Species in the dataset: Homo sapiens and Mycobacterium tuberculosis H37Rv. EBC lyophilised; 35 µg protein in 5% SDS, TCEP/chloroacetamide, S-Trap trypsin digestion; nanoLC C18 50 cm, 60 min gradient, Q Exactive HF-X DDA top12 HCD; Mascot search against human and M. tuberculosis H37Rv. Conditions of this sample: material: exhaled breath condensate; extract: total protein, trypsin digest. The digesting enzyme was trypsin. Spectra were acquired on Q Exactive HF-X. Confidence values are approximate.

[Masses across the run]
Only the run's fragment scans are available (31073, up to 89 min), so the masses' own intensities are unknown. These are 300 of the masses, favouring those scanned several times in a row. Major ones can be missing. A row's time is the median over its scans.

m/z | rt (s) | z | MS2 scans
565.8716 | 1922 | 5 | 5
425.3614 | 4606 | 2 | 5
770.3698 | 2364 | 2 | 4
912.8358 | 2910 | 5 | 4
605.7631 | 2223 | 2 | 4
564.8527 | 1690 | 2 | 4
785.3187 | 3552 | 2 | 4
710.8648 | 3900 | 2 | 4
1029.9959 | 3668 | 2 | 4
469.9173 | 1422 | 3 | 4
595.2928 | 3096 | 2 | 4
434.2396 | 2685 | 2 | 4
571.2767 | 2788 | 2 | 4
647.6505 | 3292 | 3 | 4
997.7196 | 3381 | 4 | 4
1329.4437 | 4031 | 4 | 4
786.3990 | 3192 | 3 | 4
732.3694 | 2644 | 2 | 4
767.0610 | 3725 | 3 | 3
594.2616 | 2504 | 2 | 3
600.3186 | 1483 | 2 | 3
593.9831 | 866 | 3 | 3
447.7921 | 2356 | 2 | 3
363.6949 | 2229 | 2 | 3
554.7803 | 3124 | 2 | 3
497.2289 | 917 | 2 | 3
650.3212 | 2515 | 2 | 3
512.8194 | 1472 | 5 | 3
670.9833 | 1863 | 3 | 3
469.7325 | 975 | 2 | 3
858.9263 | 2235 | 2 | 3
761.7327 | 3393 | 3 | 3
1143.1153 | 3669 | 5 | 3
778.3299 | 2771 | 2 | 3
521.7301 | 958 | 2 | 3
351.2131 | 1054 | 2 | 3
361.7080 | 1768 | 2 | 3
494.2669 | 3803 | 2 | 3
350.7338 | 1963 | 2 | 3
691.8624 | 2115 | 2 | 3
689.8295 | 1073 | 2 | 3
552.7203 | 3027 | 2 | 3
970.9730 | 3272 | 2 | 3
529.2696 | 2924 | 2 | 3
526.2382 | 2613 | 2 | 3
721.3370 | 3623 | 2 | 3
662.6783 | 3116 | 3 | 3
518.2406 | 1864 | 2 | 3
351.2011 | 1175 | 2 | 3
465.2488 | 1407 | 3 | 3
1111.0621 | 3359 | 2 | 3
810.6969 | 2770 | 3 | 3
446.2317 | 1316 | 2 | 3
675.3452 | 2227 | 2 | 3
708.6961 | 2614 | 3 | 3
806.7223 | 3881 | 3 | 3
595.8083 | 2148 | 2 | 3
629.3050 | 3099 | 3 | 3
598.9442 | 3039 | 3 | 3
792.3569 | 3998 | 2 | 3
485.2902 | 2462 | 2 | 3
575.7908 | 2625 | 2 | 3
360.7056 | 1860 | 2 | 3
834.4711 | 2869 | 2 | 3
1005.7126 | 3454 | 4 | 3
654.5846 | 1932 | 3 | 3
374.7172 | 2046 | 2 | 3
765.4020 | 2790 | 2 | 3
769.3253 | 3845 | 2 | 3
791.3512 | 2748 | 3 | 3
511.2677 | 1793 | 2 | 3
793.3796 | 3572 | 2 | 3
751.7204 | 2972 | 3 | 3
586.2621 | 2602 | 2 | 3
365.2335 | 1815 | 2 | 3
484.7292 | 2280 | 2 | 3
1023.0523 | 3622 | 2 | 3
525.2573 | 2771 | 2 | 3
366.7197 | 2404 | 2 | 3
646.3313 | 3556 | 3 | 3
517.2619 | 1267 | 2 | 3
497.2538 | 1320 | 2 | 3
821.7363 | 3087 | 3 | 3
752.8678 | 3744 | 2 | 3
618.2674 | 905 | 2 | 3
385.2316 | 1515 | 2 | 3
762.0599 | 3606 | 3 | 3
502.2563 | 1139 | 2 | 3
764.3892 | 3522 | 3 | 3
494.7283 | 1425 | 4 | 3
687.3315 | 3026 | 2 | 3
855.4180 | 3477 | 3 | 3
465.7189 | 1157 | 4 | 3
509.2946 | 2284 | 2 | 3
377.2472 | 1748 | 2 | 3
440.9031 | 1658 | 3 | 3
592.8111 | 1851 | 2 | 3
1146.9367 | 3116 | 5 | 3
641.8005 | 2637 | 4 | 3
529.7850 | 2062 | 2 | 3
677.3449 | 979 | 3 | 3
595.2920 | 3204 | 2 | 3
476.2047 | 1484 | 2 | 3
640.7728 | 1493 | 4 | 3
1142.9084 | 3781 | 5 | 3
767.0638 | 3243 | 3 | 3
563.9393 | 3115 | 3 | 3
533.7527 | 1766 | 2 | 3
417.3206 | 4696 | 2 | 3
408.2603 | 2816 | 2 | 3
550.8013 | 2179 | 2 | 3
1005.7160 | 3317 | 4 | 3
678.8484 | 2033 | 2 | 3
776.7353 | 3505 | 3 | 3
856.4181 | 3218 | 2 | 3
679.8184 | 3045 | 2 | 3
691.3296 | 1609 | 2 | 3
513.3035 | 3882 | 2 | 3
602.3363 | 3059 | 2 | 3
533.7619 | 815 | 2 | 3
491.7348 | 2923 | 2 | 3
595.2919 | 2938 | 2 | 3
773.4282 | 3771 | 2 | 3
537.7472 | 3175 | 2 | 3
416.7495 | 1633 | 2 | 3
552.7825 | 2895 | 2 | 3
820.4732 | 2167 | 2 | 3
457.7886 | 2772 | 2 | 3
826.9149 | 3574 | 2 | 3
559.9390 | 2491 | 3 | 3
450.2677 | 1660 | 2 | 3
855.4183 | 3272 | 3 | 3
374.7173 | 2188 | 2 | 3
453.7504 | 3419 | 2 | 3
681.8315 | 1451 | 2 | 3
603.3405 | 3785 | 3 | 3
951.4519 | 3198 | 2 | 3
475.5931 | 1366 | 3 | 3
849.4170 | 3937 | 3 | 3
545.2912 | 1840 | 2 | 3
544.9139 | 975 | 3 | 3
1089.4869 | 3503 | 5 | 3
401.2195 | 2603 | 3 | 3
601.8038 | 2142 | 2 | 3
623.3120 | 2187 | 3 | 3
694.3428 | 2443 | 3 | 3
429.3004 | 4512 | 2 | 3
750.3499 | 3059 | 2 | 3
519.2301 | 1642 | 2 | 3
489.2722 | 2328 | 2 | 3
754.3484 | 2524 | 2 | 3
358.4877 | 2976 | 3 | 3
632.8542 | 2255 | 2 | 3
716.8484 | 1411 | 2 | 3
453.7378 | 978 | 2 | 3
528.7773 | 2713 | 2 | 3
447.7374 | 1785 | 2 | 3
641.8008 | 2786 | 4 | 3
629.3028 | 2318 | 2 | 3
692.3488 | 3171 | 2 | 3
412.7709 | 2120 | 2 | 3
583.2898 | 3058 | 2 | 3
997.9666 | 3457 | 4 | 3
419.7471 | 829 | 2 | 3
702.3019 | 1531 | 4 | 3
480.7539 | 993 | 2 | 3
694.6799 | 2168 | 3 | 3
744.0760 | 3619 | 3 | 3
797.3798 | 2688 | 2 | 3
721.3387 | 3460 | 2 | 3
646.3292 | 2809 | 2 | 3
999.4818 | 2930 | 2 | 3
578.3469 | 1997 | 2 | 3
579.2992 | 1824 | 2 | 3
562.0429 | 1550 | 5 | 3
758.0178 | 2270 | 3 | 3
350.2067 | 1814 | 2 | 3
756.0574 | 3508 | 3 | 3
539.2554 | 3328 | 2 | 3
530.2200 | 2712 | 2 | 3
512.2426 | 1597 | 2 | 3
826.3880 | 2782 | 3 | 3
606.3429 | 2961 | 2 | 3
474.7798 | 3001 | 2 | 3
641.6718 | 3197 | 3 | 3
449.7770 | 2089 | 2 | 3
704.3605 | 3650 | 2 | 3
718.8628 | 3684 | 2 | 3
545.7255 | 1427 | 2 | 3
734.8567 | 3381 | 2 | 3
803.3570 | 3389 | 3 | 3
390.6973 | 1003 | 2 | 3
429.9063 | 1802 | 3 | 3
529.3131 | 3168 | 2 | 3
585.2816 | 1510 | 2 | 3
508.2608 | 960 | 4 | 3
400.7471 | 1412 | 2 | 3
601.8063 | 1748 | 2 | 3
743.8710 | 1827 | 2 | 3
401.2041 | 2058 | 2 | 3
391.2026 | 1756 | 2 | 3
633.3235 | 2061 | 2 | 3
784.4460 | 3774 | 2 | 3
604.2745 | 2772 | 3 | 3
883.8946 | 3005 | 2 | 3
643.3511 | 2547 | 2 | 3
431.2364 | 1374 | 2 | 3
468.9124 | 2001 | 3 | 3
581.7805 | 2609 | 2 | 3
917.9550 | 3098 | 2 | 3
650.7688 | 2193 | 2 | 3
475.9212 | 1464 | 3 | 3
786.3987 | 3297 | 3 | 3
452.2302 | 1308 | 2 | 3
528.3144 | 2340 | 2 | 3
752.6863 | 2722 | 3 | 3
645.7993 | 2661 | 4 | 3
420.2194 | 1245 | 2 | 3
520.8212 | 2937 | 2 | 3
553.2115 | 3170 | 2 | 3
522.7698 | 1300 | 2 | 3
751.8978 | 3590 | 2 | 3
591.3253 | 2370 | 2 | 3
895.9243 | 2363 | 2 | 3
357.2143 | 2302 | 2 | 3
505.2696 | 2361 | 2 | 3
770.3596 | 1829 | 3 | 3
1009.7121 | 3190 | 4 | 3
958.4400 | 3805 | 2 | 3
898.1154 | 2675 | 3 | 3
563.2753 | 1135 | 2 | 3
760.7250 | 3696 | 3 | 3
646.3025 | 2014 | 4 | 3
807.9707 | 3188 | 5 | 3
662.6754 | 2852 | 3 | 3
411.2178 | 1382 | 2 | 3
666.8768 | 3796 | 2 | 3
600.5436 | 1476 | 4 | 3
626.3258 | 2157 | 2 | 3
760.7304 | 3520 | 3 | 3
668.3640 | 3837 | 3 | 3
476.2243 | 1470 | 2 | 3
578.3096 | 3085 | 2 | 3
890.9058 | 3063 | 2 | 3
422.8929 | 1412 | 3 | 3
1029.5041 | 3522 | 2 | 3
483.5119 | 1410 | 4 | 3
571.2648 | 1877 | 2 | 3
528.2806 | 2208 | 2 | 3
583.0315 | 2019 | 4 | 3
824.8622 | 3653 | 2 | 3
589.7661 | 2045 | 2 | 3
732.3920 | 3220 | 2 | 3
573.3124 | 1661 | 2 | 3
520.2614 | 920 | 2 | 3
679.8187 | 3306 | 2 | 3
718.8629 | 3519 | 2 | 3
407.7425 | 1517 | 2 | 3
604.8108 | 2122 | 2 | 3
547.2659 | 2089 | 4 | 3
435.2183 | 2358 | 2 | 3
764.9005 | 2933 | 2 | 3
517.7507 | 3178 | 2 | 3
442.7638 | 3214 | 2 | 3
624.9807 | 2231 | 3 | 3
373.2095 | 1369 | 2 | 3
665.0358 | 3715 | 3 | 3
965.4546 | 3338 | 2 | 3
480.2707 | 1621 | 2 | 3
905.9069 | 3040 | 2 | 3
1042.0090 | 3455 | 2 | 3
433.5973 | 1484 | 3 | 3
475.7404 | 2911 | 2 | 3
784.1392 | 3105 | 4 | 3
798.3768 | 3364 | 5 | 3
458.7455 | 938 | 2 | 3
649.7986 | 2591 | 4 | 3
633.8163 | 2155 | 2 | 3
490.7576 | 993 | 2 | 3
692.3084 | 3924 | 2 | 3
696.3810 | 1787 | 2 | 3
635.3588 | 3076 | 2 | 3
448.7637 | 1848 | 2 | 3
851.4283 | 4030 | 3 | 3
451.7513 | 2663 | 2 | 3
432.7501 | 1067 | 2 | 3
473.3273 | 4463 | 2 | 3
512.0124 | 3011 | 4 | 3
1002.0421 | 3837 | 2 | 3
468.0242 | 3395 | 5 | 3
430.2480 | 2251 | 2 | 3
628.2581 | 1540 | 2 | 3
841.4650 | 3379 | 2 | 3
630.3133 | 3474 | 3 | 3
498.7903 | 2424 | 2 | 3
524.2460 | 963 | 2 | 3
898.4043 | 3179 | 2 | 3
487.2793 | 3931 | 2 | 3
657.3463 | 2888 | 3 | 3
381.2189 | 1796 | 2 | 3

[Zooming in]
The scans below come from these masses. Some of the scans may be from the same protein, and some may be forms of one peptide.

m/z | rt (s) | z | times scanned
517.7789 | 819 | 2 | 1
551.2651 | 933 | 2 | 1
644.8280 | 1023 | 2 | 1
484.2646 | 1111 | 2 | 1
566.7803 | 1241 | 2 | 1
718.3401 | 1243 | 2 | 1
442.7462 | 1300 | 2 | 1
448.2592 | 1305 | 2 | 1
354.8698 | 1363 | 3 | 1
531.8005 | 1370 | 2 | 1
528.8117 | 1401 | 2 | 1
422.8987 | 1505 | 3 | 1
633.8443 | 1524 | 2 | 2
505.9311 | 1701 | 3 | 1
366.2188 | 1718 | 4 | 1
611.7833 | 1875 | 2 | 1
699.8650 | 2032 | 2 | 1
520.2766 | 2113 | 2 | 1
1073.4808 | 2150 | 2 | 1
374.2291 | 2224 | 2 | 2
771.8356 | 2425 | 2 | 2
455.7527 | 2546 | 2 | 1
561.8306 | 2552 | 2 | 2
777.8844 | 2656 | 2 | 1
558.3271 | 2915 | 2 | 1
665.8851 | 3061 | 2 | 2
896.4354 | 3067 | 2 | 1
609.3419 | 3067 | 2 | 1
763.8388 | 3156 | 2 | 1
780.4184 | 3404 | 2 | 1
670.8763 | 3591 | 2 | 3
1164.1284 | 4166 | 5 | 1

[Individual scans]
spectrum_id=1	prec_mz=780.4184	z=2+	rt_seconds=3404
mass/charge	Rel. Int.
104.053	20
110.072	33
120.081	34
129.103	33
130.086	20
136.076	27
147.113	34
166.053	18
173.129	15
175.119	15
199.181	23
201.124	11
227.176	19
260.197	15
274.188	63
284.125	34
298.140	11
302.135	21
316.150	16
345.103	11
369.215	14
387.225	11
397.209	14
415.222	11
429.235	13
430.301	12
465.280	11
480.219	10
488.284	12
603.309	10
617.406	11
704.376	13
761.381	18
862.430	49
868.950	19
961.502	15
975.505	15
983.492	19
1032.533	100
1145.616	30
Explained peaks: y1 +R 175.119, y2 +V 274.188, y4 +VD 488.284, y5 +D 603.309, y7 +SA 761.381, y8 +T 862.430, y9 +I 975.505, y10 +G 1032.533, y11 +L 1145.616, b3 +VDS 302.135, b4 +L 415.222, b3-18 284.125, b4-18 397.209, a4 387.225, internal-SL-28 173.129, internal-LL-28 199.181, internal-SL 201.124, internal-LL 227.176, internal-DSL-18 298.140, internal-DSL 316.150, internal-DSLL 429.235
Best match: VDSLLGITSADVDVR
P(correct): 99%

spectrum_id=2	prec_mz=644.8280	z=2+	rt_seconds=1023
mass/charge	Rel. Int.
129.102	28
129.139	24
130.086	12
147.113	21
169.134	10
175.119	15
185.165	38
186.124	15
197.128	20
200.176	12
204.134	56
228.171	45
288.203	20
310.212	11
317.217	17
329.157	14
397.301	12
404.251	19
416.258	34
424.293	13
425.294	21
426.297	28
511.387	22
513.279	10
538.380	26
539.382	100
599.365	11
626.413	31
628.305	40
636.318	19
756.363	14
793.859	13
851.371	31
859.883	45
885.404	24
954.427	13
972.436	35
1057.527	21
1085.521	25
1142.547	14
Explained peaks: y1 +K 147.113, y2 +G 204.134, y3 +L 317.217, y4 +S 404.251, b3 +RGD 329.157, b5 +LA 513.279, b6 +D 628.305, b7 +Q 756.363, b8 +E 885.404, b9 +S 972.436, b10 +L 1085.521, b11 +G 1142.547, y1-18 129.102, y1-17 130.086, y2-18 186.124, y10-18 1057.527, b9-18 954.427, precursor-17^2 636.318
Best match: RGDLADQESLGK
P(correct): 99%

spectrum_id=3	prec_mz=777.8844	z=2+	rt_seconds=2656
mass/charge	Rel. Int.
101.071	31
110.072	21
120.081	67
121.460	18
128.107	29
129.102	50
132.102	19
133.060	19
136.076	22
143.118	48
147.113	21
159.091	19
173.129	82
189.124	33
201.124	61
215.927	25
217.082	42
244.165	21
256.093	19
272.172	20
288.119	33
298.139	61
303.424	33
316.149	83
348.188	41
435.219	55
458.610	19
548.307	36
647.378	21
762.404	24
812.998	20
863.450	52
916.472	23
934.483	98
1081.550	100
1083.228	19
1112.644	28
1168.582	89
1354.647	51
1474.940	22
Explained peaks: y1 +K 147.113, y3 +SN 348.188, y4 +S 435.219, y5 +L 548.307, y6 +V 647.378, y7 +D 762.404, y8 +T 863.450, y9 +A 934.483, y10 +F 1081.550, y11 +S 1168.582, y13 +DA 1354.647, b2 +VT 201.124, b3 +D 316.149, y1-18 129.102, y9-18 916.472, b3-18 298.139, a2 173.129, internal-TD 217.082, internal-TDA 288.119, immonium F 120.081
Best match: VTDASFATDVLSSNK
P(correct): 99%

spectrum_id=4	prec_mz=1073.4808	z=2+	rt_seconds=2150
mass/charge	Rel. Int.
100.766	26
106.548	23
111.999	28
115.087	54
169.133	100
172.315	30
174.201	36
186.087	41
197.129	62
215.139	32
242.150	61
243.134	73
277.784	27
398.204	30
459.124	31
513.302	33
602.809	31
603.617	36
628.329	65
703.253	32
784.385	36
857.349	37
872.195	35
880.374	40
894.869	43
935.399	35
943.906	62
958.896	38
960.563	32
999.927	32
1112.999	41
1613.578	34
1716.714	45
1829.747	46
Explained peaks: none
Best match: no peptide assigned

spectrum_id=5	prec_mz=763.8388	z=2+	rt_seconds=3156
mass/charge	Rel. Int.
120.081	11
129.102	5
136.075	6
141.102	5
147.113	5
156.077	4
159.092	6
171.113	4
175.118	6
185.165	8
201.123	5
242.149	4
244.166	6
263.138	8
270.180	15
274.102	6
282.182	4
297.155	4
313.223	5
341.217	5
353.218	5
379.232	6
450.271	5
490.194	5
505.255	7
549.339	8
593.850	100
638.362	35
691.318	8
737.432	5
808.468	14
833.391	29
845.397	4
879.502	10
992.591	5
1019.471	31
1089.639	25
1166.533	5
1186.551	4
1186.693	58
Explained peaks: y1 +R 175.118, y4 +QMA 505.255, y6 +AD 691.318, y8 +AA 833.391, y9 +W 1019.471, y10 +F 1166.533, b3 +TGD 274.102, b5-18 490.194, immonium F 120.081, immonium W 159.092
Best match: TGDSFWAAADQMAR
P(correct): 99%
Likely also present: VGIAPPLAAVPAPTPR [z=2] - b3 270.180, b4 341.217, y6 638.362, y7 737.432, y8 808.468, y9 879.502, y10 992.591, y11 1089.639, y12 1186.693

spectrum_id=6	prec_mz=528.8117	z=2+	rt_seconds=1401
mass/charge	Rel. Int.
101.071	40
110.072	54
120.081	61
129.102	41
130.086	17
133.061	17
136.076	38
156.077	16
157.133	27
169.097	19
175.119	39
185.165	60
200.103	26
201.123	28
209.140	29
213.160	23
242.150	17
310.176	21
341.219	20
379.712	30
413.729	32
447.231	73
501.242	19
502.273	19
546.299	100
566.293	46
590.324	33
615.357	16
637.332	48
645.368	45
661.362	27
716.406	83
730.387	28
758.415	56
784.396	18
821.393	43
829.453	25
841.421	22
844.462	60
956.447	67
Explained peaks: y1 +R 175.119, y5 447.231, y6 +V 546.299, y7 +V 645.368, y8 +A 716.406, y9 +Q 844.462, b2 +VL 213.160, b3 +Q 341.219, y9-18^2 413.729, a2 185.165, immonium Q 101.071
Best match: VLQAVVGGSAR
P(correct): 99%
Likely also present: VDGFAGAQYK [z=2] - y2 310.176, y5 566.293, y6 637.332, y7 784.396, y8 841.421, y9 956.447

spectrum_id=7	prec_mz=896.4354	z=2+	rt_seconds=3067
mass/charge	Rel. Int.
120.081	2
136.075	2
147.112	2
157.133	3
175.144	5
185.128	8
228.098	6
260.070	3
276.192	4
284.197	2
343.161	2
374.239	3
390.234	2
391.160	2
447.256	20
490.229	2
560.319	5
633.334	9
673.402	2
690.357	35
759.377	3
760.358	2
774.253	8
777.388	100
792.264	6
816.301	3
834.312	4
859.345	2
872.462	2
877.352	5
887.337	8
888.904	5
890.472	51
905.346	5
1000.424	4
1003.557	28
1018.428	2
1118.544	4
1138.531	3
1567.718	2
Explained peaks: y1 +K 147.112, y3 +NL 374.239, y4 +W 560.319, y5 +I 673.402, y9 1118.544, b2 +AL 185.128, b3 +V 284.197, b8-17 859.345, a2 157.133
Best match: ALVENM[Oxidation]SDQDIWNLK
P(correct): 90%

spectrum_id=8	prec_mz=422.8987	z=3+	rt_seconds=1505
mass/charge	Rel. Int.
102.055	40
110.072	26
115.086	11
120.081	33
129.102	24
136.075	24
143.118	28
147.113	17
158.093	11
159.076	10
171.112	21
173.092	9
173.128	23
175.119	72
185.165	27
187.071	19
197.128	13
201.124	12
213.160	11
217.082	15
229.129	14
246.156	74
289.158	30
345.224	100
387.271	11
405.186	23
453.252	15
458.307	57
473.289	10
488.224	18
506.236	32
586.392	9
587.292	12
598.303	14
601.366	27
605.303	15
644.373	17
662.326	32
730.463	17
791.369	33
Explained peaks: y1 +R 175.119, y2 +A 246.156, y3 +V 345.224, y4 +L 458.307, y6 +GE 644.373, b2 +EG 187.071, y1-17 158.093, y2-17 229.129, b5-18 506.236, b6-18 605.303, b7-18 662.326, b8-18 791.369, a1 102.055, a2 159.076, internal-VA-28 143.118, internal-VA 171.112, internal-TV-28 173.128, internal-LV-28 185.165, internal-TV 201.124, internal-LV 213.160, immonium H 110.072
Best match: EGVHTVGELVAR
P(correct): 99%

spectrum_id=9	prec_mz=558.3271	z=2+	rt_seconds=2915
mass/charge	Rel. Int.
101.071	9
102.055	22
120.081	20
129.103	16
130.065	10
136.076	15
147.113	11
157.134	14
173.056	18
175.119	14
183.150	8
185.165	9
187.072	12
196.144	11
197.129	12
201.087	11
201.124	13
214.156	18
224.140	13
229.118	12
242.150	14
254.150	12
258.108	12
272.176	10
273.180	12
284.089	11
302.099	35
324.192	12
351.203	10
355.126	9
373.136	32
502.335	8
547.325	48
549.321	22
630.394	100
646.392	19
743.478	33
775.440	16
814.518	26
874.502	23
Explained peaks: y1 +K 147.113, y3 +GF 351.203, y5 +PV 547.325, y6 +V 646.392, y7 +E 775.440, y8 +V 874.502, b2 +QL 242.150, y1-18 129.103, b2-18 224.140, b3-17 324.192, a1 101.071, a2 214.156, precursor-18^2 549.321, internal-PVG 254.150, immonium E 102.055, immonium F 120.081
Best match: QLVEVPVGFK
P(correct): 99%

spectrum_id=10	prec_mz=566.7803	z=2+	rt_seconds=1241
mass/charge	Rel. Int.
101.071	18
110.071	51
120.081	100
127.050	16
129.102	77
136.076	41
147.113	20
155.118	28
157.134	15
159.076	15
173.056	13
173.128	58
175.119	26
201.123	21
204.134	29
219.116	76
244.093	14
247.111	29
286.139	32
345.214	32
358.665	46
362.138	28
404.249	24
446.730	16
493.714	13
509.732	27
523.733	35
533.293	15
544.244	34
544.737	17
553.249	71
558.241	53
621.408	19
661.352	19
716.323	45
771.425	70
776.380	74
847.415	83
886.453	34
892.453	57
Relative to scan 2, this peptide measures about 156.10 Da lighter. Recurring here: that scan's y1, y2 and y4. Moved by the same mass: that scan's b3 to 173.056 (b2 here).
Explained peaks: y1 +K 147.113, y2 +G 204.134, y4 +SL 404.249, y5 +E 533.293, y6 +Q 661.352, y7 +D 776.380, y8 +A 847.415, b2 +GD 173.056, b3 +L 286.139, y1-18 129.102, immonium Q 101.071
Best match: GDLADQESLGK
P(correct): 99%

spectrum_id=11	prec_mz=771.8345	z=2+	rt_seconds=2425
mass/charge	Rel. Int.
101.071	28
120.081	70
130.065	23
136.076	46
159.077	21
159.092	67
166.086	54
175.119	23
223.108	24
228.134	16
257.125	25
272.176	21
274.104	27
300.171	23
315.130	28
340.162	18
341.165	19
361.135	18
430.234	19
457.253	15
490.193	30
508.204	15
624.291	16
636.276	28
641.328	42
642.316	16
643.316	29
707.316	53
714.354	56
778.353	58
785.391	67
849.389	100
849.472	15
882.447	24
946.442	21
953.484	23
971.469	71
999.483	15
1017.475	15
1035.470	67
Against scan 5, the neutral mass is about 15.99 Da heavier. Shared peaks include scan 5's b3 and y1. Moved by the same mass: scan 5's y6 to 707.316, y8 to 849.389, y9 to 1035.470.
Explained peaks: y1 +R 175.119, y5 636.276, y6 +A 707.316, y7 +A 778.353, y8 +A 849.389, y9 +W 1035.470, b2 +TG 159.077, b3 +D 274.104, b4 +S 361.135, b5 +F 508.204, y4-64 457.253, y6-64 643.316, y7-64 714.354, y8-64 785.391, y9-64 971.469, b5-18 490.193, internal-ADQ 315.130, immonium Q 101.071, immonium F 120.081, immonium W 159.092
Best match: TGDSFWAAADQM[Oxidation]AR
P(correct): 99%

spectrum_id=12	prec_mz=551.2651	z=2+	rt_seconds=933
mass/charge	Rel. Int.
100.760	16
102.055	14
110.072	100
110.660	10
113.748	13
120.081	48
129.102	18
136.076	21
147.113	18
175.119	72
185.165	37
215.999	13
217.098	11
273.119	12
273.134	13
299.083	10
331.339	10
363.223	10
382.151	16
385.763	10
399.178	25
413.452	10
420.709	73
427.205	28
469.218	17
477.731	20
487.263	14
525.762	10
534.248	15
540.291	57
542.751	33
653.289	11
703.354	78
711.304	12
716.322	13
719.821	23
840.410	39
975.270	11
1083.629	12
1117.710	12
Explained peaks: y1 +R 175.119, y3 +HD 427.205, y4 +L 540.291, y5 +Y 703.354, y6 +H 840.410, y6^2 420.709, y7^2 +N 477.731, b3 +FNH 399.178, y2-17 273.119, y7-17^2 469.218, b3-17 382.151, precursor-17^2 542.751, immonium H 110.072, immonium F 120.081, immonium Y 136.076
Best match: FNHYLHDR
P(correct): 99%

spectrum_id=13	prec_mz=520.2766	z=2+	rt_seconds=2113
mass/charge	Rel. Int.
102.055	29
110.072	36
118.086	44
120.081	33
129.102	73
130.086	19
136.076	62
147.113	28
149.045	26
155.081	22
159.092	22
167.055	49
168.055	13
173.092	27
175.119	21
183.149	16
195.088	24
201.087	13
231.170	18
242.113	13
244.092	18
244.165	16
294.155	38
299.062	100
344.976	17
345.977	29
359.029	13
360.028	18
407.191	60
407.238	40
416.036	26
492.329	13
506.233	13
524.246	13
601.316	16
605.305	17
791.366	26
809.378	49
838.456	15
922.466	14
Explained peaks: y1 +V 118.086, y2 +L 231.170, b5 524.246, b8 +VGE 809.378, b9 +L 922.466, b5-18 506.233, b6-18 605.305, b8-18 791.366, a1 102.055, internal-GVH 294.155, immonium H 110.072
Best match: EGVHTVGELV
P(correct): 70%

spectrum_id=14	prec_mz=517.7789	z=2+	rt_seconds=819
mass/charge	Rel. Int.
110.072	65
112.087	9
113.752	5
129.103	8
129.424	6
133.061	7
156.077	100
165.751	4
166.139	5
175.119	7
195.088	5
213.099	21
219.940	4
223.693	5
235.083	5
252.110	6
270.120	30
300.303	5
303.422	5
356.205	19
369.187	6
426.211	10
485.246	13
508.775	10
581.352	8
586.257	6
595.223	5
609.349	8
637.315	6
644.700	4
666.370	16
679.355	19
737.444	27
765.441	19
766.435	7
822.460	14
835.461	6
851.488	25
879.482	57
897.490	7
Explained peaks: y1 +H 156.077, y2 +G 213.099, y3 +G 270.120, y4 +V 369.187, y5 +G 426.211, y8 +PGV 679.355, y9 +R 835.461, b3 +AQR 356.205, b6 +PGV 609.349, b7 +G 666.370, b8 +V 765.441, b9 +G 822.460, b10 +G 879.482, y2-18 195.088, y3-18 252.110, a6 581.352, a8 737.444, a10 851.488, precursor-18^2 508.775, immonium H 110.072, immonium R-17 112.087
Best match: AQRPGVGVGGH
P(correct): 99%

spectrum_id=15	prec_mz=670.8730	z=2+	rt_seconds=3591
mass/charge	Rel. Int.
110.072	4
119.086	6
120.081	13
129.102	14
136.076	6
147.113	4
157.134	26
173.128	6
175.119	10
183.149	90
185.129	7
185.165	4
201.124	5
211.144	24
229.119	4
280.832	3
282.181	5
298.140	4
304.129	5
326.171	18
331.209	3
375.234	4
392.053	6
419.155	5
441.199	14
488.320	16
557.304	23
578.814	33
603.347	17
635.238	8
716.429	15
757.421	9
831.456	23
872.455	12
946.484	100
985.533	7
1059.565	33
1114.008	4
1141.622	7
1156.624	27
Explained peaks: y1 +R 175.119, y3 +TV 375.234, y4 +L 488.320, y5 +D 603.347, y6 +L 716.429, y7 +D 831.456, y8 +D 946.484, y9 +I 1059.565, y10 +P 1156.624, y10^2 578.814, b2 +AL 185.129, b3 +P 282.181, a2 157.134, internal-TV-28 173.128, internal-LP-28 183.149, internal-TV 201.124, internal-LP 211.144, internal-ID 229.119, internal-PID 326.171, internal-PIDD 441.199
Best match: ALPIDDLDLTVR
P(correct): 99%

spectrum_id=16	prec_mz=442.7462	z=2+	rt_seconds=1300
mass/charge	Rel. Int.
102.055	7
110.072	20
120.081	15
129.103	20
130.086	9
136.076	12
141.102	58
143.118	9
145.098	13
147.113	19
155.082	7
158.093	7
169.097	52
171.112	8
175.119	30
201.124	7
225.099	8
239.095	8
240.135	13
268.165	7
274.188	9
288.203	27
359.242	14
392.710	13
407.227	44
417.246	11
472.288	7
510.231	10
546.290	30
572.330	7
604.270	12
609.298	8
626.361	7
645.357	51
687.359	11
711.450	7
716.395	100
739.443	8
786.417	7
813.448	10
Explained peaks: y1 +R 175.119, y2 +L 288.203, y3 +E 417.246, y4 +E 546.290, y5 +V 645.357, y6 +A 716.395, y7 +P 813.448, y7^2 407.227, b2 +AP 169.097, b3 +A 240.135, y1-17 158.093, a2 141.102, internal-AV-28 143.118, internal-AV 171.112, internal-PAV 268.165, immonium E 102.055
Best match: APAVEELR
P(correct): 99%

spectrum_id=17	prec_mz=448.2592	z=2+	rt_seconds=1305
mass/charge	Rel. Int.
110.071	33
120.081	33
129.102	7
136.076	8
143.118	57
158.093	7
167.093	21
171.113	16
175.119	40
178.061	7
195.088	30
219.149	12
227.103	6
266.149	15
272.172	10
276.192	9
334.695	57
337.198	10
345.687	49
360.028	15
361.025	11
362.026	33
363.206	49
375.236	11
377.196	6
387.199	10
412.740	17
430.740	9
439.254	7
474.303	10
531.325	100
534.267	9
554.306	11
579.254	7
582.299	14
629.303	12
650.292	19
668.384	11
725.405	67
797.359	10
Explained peaks: y1 +R 175.119, y4 +KEV 531.325, y5 +H 668.384, y5^2 334.695, y1-17 158.093, a3 337.198, precursor-18^2 439.254, immonium H 110.071
Best match: LNHKEVR
P(correct): 55%

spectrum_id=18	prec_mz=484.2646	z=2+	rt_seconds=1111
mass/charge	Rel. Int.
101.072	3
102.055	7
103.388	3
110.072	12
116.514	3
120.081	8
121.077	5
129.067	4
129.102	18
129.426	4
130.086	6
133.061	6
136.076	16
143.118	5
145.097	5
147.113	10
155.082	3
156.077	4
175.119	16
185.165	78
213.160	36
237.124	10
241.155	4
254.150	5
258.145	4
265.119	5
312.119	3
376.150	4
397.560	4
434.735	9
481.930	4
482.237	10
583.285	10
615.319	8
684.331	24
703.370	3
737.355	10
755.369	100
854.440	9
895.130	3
Explained peaks: y1 +R 175.119, y4 +SGY 482.237, y5 +T 583.285, y6 +T 684.331, y7 +A 755.369, y8 +V 854.440, b2 +LV 213.160, y7-18 737.355, a2 185.165, immonium Y 136.076
Best match: LVATTSGYR
P(correct): 99%

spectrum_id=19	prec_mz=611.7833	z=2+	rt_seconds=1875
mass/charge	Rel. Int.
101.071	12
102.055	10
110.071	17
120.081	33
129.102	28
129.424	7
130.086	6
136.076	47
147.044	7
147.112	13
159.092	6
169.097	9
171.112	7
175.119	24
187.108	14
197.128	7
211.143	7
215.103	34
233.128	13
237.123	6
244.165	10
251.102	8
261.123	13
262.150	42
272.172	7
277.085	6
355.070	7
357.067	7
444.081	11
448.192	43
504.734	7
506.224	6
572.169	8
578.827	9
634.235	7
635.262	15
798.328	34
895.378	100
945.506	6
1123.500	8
Explained peaks: y1 +R 175.119, y2 +S 262.150, y4 +ED 506.224, y5 +E 635.262, y6 +Y 798.328, y7 +P 895.378, y7^2 448.192, y8^2 +L 504.734, y9 +D 1123.500, b2 +VD 215.103, a2 187.108, internal-LP 211.143, internal-PY-28 233.128, internal-PY 261.123, internal-PYEED 634.235, immonium E 102.055, immonium Y 136.076
Best match: VDLPYEEDSR
P(correct): 99%

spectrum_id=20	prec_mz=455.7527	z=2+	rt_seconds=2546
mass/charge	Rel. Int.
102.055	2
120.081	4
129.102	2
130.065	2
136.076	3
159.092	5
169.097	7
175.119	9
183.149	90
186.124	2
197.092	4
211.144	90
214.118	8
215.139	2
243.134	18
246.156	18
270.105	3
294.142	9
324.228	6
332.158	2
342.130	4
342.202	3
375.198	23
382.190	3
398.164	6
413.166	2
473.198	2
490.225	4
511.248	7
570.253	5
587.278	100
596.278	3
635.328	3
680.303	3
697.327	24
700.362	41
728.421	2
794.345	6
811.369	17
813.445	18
Explained peaks: y1 +R 175.119, y2 +A 246.156, y3 +E 375.198, y4 +D 490.225, y5 +P 587.278, y5^2 294.142, y6 +I 700.362, y7 +I 813.445, b2 +PI 211.144, b3 +I 324.228, y4-17 473.198, y5-17 570.253, a2 183.149, internal-PDE 342.130, internal-PDEA 413.166, immonium E 102.055
Best match: PIIPDEAR
P(correct): 99%

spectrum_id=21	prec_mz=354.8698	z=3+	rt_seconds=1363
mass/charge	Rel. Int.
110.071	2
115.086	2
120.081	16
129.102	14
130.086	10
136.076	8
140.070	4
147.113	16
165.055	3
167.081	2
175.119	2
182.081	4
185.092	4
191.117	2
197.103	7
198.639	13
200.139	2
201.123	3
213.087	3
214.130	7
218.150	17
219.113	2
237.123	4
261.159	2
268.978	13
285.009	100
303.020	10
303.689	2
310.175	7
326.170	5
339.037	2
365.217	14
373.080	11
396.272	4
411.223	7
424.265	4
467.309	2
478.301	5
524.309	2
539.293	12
Explained peaks: y1 +K 147.113, y2 +Y 310.175, y3 +T 411.223, y4 +L 524.309, b2 +GR 214.130, b4 +PL 424.265, b5 +D 539.293, y1-18 129.102, y1-17 130.086, b2-17 197.103, a4 396.272, internal-PLD 326.170, immonium Y 136.076
Best match: GRPLDLTYK
P(correct): 99%

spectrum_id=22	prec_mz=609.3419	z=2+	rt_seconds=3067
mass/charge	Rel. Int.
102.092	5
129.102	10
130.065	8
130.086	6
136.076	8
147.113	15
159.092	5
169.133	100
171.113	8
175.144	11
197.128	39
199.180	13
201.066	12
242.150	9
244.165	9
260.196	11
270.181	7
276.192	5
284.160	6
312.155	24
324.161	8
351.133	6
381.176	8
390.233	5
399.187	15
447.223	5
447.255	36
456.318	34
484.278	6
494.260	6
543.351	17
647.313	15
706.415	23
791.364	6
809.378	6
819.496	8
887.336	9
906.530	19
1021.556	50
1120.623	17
Explained peaks: y1 +K 147.113, y2 +L 260.196, y4 +PV 456.318, y5 +S 543.351, y6 +Y 706.415, y7 +I 819.496, y8 +S 906.530, y9 +D 1021.556, y10 +V 1120.623, b2 +PV 197.128, b3 +D 312.155, b4 +S 399.187, y1-18 129.102, y1-17 130.086, b4-18 381.176, b5-18 494.260, a2 169.133, a3 284.160, internal-YSPV 447.223, immonium Y 136.076
Best match: PVDSIYSPVLK
P(correct): 99%

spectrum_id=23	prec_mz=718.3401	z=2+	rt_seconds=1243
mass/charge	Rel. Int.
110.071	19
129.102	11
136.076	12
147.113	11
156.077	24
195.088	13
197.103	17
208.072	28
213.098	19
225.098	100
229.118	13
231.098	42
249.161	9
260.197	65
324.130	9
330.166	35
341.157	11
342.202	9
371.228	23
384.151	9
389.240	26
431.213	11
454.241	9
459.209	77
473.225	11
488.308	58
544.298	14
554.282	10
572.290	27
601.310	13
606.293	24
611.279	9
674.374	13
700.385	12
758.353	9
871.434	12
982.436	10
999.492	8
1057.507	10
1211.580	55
Explained peaks: y1 +H 156.077, y2 +G 213.098, y3 +Q 341.157, y4 +I 454.241, y5 +F 601.310, y10 1057.507, y12 +PG 1211.580, y12^2 606.293, b2 +SH 225.098, b10 982.436, y2-18 195.088, y3-17 324.130, a2 197.103, internal-PGGGD 384.151, immonium H 110.071
Best match: SHPGGGDQVFIQGH
P(correct): 99%

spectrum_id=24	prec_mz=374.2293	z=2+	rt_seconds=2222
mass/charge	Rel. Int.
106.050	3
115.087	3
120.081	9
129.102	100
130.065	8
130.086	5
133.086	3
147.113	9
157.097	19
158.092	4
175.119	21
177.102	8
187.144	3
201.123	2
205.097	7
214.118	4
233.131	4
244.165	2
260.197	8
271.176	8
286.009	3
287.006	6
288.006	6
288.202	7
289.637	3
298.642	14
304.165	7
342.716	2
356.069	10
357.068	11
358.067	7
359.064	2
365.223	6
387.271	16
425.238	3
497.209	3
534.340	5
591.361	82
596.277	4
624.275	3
Explained peaks: y1 +R 175.119, y2 +L 288.202, y3 +V 387.271, y4 +F 534.340, y5 +G 591.361, b2 +GV 157.097, b3 +G 214.118, y1-17 158.092, y2-17 271.176, a2 129.102, precursor-18^2 365.223, internal-GF-28 177.102, internal-GF 205.097, internal-VGF 304.165, immonium F 120.081
Best match: GVGFVLR
P(correct): 98%

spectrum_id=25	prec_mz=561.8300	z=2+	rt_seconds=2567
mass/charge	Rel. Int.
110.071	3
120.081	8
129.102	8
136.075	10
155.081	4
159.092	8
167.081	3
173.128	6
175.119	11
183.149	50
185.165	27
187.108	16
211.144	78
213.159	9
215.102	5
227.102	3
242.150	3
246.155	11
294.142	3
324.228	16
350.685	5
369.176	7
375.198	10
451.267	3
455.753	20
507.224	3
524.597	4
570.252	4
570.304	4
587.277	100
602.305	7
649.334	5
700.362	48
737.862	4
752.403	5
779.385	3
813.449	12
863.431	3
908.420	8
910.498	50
Compared with scan 20, the neutral mass is about 212.15 Da heavier. Recurring here: that scan's y1, y2, y3, y5, y5^2, y6 and y7.
Explained peaks: y1 +R 175.119, y2 +A 246.155, y3 +E 375.198, y5 +PD 587.277, y5^2 294.142, y6 +I 700.362, y6^2 350.685, y7 +I 813.449, y8 +P 910.498, y8^2 455.753, b2 +IV 213.159, y5-17 570.252, a2 185.165, internal-PI-28 183.149, internal-PI 211.144, internal-PII 324.228
Best match: IVPIIPDEAR
P(correct): 99%

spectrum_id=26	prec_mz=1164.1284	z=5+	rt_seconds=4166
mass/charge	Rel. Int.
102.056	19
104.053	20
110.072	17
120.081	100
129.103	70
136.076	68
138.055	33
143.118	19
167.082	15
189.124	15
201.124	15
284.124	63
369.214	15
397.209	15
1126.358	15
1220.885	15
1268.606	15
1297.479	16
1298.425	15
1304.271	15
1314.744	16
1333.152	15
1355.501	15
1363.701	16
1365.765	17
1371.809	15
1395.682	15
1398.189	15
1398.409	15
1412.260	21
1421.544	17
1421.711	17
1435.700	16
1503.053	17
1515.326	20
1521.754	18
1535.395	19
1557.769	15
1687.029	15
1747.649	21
Explained peaks: none
Best match: no peptide assigned

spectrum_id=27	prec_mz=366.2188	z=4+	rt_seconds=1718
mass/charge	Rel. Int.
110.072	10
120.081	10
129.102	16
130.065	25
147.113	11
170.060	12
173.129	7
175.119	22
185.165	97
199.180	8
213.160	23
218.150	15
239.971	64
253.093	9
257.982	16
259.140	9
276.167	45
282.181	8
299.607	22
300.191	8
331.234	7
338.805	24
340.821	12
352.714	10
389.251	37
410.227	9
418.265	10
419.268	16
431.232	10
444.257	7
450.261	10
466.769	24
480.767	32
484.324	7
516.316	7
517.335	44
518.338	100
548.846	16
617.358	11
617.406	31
Explained peaks: y1 +R 175.119, y2 +T 276.167, y3 +I 389.251, y8^2 484.324, y9^2 +E 548.846, y11^3 +DH 450.261, b7^2 431.232, b8^2 +V 480.767, y2-17 259.140, y7-17^2 419.268, immonium H 110.072
Best match: LDHELRPVIITR
P(correct): 99%

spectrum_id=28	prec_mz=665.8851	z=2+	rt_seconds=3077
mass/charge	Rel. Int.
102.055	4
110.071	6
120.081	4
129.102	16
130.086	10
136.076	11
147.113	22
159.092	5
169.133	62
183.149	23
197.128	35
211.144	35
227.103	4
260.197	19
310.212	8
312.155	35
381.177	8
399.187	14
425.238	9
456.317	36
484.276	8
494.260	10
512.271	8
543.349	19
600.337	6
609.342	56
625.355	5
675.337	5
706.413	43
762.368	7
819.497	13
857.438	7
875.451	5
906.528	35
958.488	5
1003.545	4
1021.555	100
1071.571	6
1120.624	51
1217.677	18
Against scan 22, this peptide measures about 113.09 Da heavier. Recurring here: that scan's y2, y4, y5, y6, y7, y8, y9 and y10. Moved by the same mass: that scan's b2 to 310.212 (b3 here), b3 to 425.238 (b4 here), b4 to 512.271 (b5 here).
Explained peaks: y1 +K 147.113, y2 +L 260.197, y4 +PV 456.317, y5 +S 543.349, y6 +Y 706.413, y7 +I 819.497, y8 +S 906.528, y9 +D 1021.555, y10 +V 1120.624, y11 +P 1217.677, y11^2 609.342, b2 +IP 211.144, b3 +V 310.212, b4 +D 425.238, b5 +S 512.271, b6 +I 625.355, b8 +YS 875.451, b10 +PV 1071.571, y1-18 129.102, y1-17 130.086, y9-18 1003.545, y11-18^2 600.337, b5-18 494.260, b8-18 857.438, a2 183.149, a5 484.276, internal-PV-28 169.133, internal-PV 197.128, internal-PVD 312.155, internal-PVDS 399.187, internal-PVDSIY 675.337, immonium Y 136.076
Best match: IPVDSIYSPVLK
P(correct): 99%

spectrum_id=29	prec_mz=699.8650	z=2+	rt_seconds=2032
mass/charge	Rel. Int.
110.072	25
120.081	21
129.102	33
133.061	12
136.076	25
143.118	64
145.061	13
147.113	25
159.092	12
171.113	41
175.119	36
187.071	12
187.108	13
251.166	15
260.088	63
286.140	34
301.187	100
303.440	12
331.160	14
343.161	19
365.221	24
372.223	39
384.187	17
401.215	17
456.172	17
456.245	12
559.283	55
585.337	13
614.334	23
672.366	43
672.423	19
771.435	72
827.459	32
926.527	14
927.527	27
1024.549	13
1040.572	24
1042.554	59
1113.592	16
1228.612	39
Explained peaks: y1 +R 175.119, y3 +PE 401.215, y5 +GT 559.283, y6 +L 672.366, y7 +V 771.435, y9 +GV 927.527, y10 +N[Deamidated] 1042.554, y11 +A 1113.592, y12 +D 1228.612, b2 +AV 171.113, b3 +D 286.140, y3-17 384.187, y10-18 1024.549, a2 143.118, internal-DA 187.071, internal-AN[Deamidated]GV 343.161
Best match: AVDAN[Deamidated]GVVLGTPER
P(correct): 99%

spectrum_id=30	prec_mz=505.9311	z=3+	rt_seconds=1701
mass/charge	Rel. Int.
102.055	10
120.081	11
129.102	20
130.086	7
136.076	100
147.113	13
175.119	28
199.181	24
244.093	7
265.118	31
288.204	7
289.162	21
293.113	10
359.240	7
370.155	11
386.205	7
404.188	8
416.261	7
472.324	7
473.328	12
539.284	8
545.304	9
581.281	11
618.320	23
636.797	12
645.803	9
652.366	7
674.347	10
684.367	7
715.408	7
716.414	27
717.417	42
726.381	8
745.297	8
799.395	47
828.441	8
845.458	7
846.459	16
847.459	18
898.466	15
Explained peaks: y1 +R 175.119, y2 +N 289.162, y3 +D 404.188, y5 +LT 618.320, b6 684.367, b7 +D 799.395, b8 +V 898.466, immonium E 102.055
Best match: RPTLSEDVLTDNR
P(correct): 99%

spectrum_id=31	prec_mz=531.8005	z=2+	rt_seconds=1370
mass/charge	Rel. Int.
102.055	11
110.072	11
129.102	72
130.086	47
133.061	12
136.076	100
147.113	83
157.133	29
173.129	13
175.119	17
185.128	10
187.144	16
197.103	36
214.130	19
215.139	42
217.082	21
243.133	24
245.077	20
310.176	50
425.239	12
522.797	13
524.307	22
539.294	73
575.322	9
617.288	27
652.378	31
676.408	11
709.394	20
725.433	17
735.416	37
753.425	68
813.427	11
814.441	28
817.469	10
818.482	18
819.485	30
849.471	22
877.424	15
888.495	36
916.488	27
The same neutral mass as scan 21, at another charge and at about the same time. The peaks in common include scan 21's b2, b5, y1, y2 and y4.
Explained peaks: y1 +K 147.113, y2 +Y 310.176, y4 +LT 524.307, y7 +PLD 849.471, y7^2 425.239, b2 +GR 214.130, b5 +PLD 539.294, b6 +L 652.378, b7 +T 753.425, b8 +Y 916.488, y1-18 129.102, y1-17 130.086, b2-17 197.103, b7-18 735.416, a7 725.433, a8 888.495, precursor-18^2 522.797, internal-LT-28 187.144, internal-LT 215.139, immonium Y 136.076
Best match: GRPLDLTYK
P(correct): 99%

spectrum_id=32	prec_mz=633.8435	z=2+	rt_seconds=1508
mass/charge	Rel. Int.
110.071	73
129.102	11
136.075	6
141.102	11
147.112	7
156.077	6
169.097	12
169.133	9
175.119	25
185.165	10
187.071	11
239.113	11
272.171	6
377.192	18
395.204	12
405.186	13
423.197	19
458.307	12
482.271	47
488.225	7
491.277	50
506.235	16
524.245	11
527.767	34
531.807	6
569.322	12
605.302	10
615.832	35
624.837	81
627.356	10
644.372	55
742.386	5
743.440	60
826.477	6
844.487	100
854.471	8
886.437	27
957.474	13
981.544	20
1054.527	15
Same neutral mass as scan 8, in a different charge state and at about the same time. Shared peaks include that scan's b2, y1, y4 and y6.
Explained peaks: y1 +R 175.119, y4 +LVA 458.307, y6 +GE 644.372, y7 +V 743.440, y8 +T 844.487, y9 +H 981.544, y9^2 491.277, y11^2 +GV 569.322, b2 +EG 187.071, b4 +VH 423.197, b5 +T 524.245, y8-18 826.477, y9-18^2 482.271, y10-18^2 531.807, b5-18 506.235, b6-18 605.302, a4 395.204, precursor-18^2 624.837, internal-HT 239.113, immonium H 110.071
Best match: EGVHTVGELVAR
P(correct): 99%
Likely also present: IVPAGSDGQGLPR [z=2] - y2 272.171, y6 627.356, y7 742.386, y9 886.437, y10 957.474, y11 1054.527

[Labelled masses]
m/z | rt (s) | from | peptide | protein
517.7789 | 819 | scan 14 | AQRPGVGVGGH | aceE
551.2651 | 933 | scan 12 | FNHYLHDR | aceE
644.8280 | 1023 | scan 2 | RGDLADQESLGK | Transcriptional regulatory protein (O53830)
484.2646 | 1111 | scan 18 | LVATTSGYR | Probable conserved transmembrane alanine rich protein (I6YAE2)
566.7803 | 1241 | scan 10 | GDLADQESLGK | Transcriptional regulatory protein (O53830)
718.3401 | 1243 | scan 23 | SHPGGGDQVFIQGH | aceE
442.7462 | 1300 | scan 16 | APAVEELR | Probable conserved transmembrane alanine rich protein (I6YAE2)
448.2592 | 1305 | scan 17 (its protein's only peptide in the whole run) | LNHKEVR (uncertain) | ARHGAP32, if the peptide is right (rests on one peptide)
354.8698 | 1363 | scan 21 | GRPLDLTYK | Transcriptional regulatory protein (O53830)
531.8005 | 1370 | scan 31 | GRPLDLTYK | Transcriptional regulatory protein (O53830)
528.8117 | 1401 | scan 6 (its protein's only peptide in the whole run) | VLQAVVGGSAR | DUF5642 domain-containing protein (O05582) (rests on one peptide)
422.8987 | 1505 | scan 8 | EGVHTVGELVAR | rpoA
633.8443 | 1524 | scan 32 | EGVHTVGELVAR | rpoA
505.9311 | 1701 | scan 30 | RPTLSEDVLTDNR | rpoA
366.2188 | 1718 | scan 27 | LDHELRPVIITR | rph
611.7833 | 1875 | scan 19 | VDLPYEEDSR | rph
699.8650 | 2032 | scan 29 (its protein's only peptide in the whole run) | AVDAN[Deamidated]GVVLGTPER | ispD (rests on one peptide)
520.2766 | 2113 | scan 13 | EGVHTVGELV (uncertain) | rpoA, if the peptide is right
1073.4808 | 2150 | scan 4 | no label | -
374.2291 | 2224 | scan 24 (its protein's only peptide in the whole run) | GVGFVLR | prrA (rests on one peptide)
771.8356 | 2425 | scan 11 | TGDSFWAAADQM[Oxidation]AR | aceE
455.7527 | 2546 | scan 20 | PIIPDEAR | aceE
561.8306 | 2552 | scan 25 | IVPIIPDEAR | aceE
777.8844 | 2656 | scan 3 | VTDASFATDVLSSNK | trxA
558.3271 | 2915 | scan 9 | QLVEVPVGFK | pgmA
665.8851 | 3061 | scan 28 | IPVDSIYSPVLK | rpoA
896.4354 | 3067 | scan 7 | ALVENM[Oxidation]SDQDIWNLK | aceE
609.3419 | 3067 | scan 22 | PVDSIYSPVLK | rpoA
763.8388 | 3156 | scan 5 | TGDSFWAAADQMAR | aceE
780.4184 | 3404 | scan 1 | VDSLLGITSADVDVR | lppX
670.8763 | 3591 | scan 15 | ALPIDDLDLTVR | rpoA
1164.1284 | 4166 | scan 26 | no label | -

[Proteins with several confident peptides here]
- Scans 2, 10, 21 and 31: 3 peptides of Transcriptional regulatory protein (Rv0818, O53830, Mycobacterium tuberculosis). These scans cover residues 115-126 and 145-153 of its 255 residues.
- Scans 5, 7, 11, 12, 14, 20, 23 and 25: 7 peptides of Pyruvate dehydrogenase E1 component (aceE, P9WIS9, Mycobacterium tuberculosis). These scans cover residues 124-134, 157-170, 237-244, 376-390, 549-558 and 641-654 of its 930 residues.
- Scans 8, 15, 22, 28, 30 and 32: 5 peptides of DNA-directed RNA polymerase subunit alpha (rpoA, P9WGZ1, Mycobacterium tuberculosis). These scans cover residues 6-18, 162-173, 248-259 and 267-278 of its 347 residues. Scan 13 may belong here too.
- Scans 16 and 18: 2 peptides of Probable conserved transmembrane alanine rich protein (Rv2843, I6YAE2, Mycobacterium tuberculosis). These scans cover residues 44-51 and 147-155 of its 181 residues.
- Scans 19 and 27: 2 peptides of Ribonuclease PH (rph, P9WGZ7, Mycobacterium tuberculosis). These scans cover residues 9-20 and 176-185 of its 259 residues.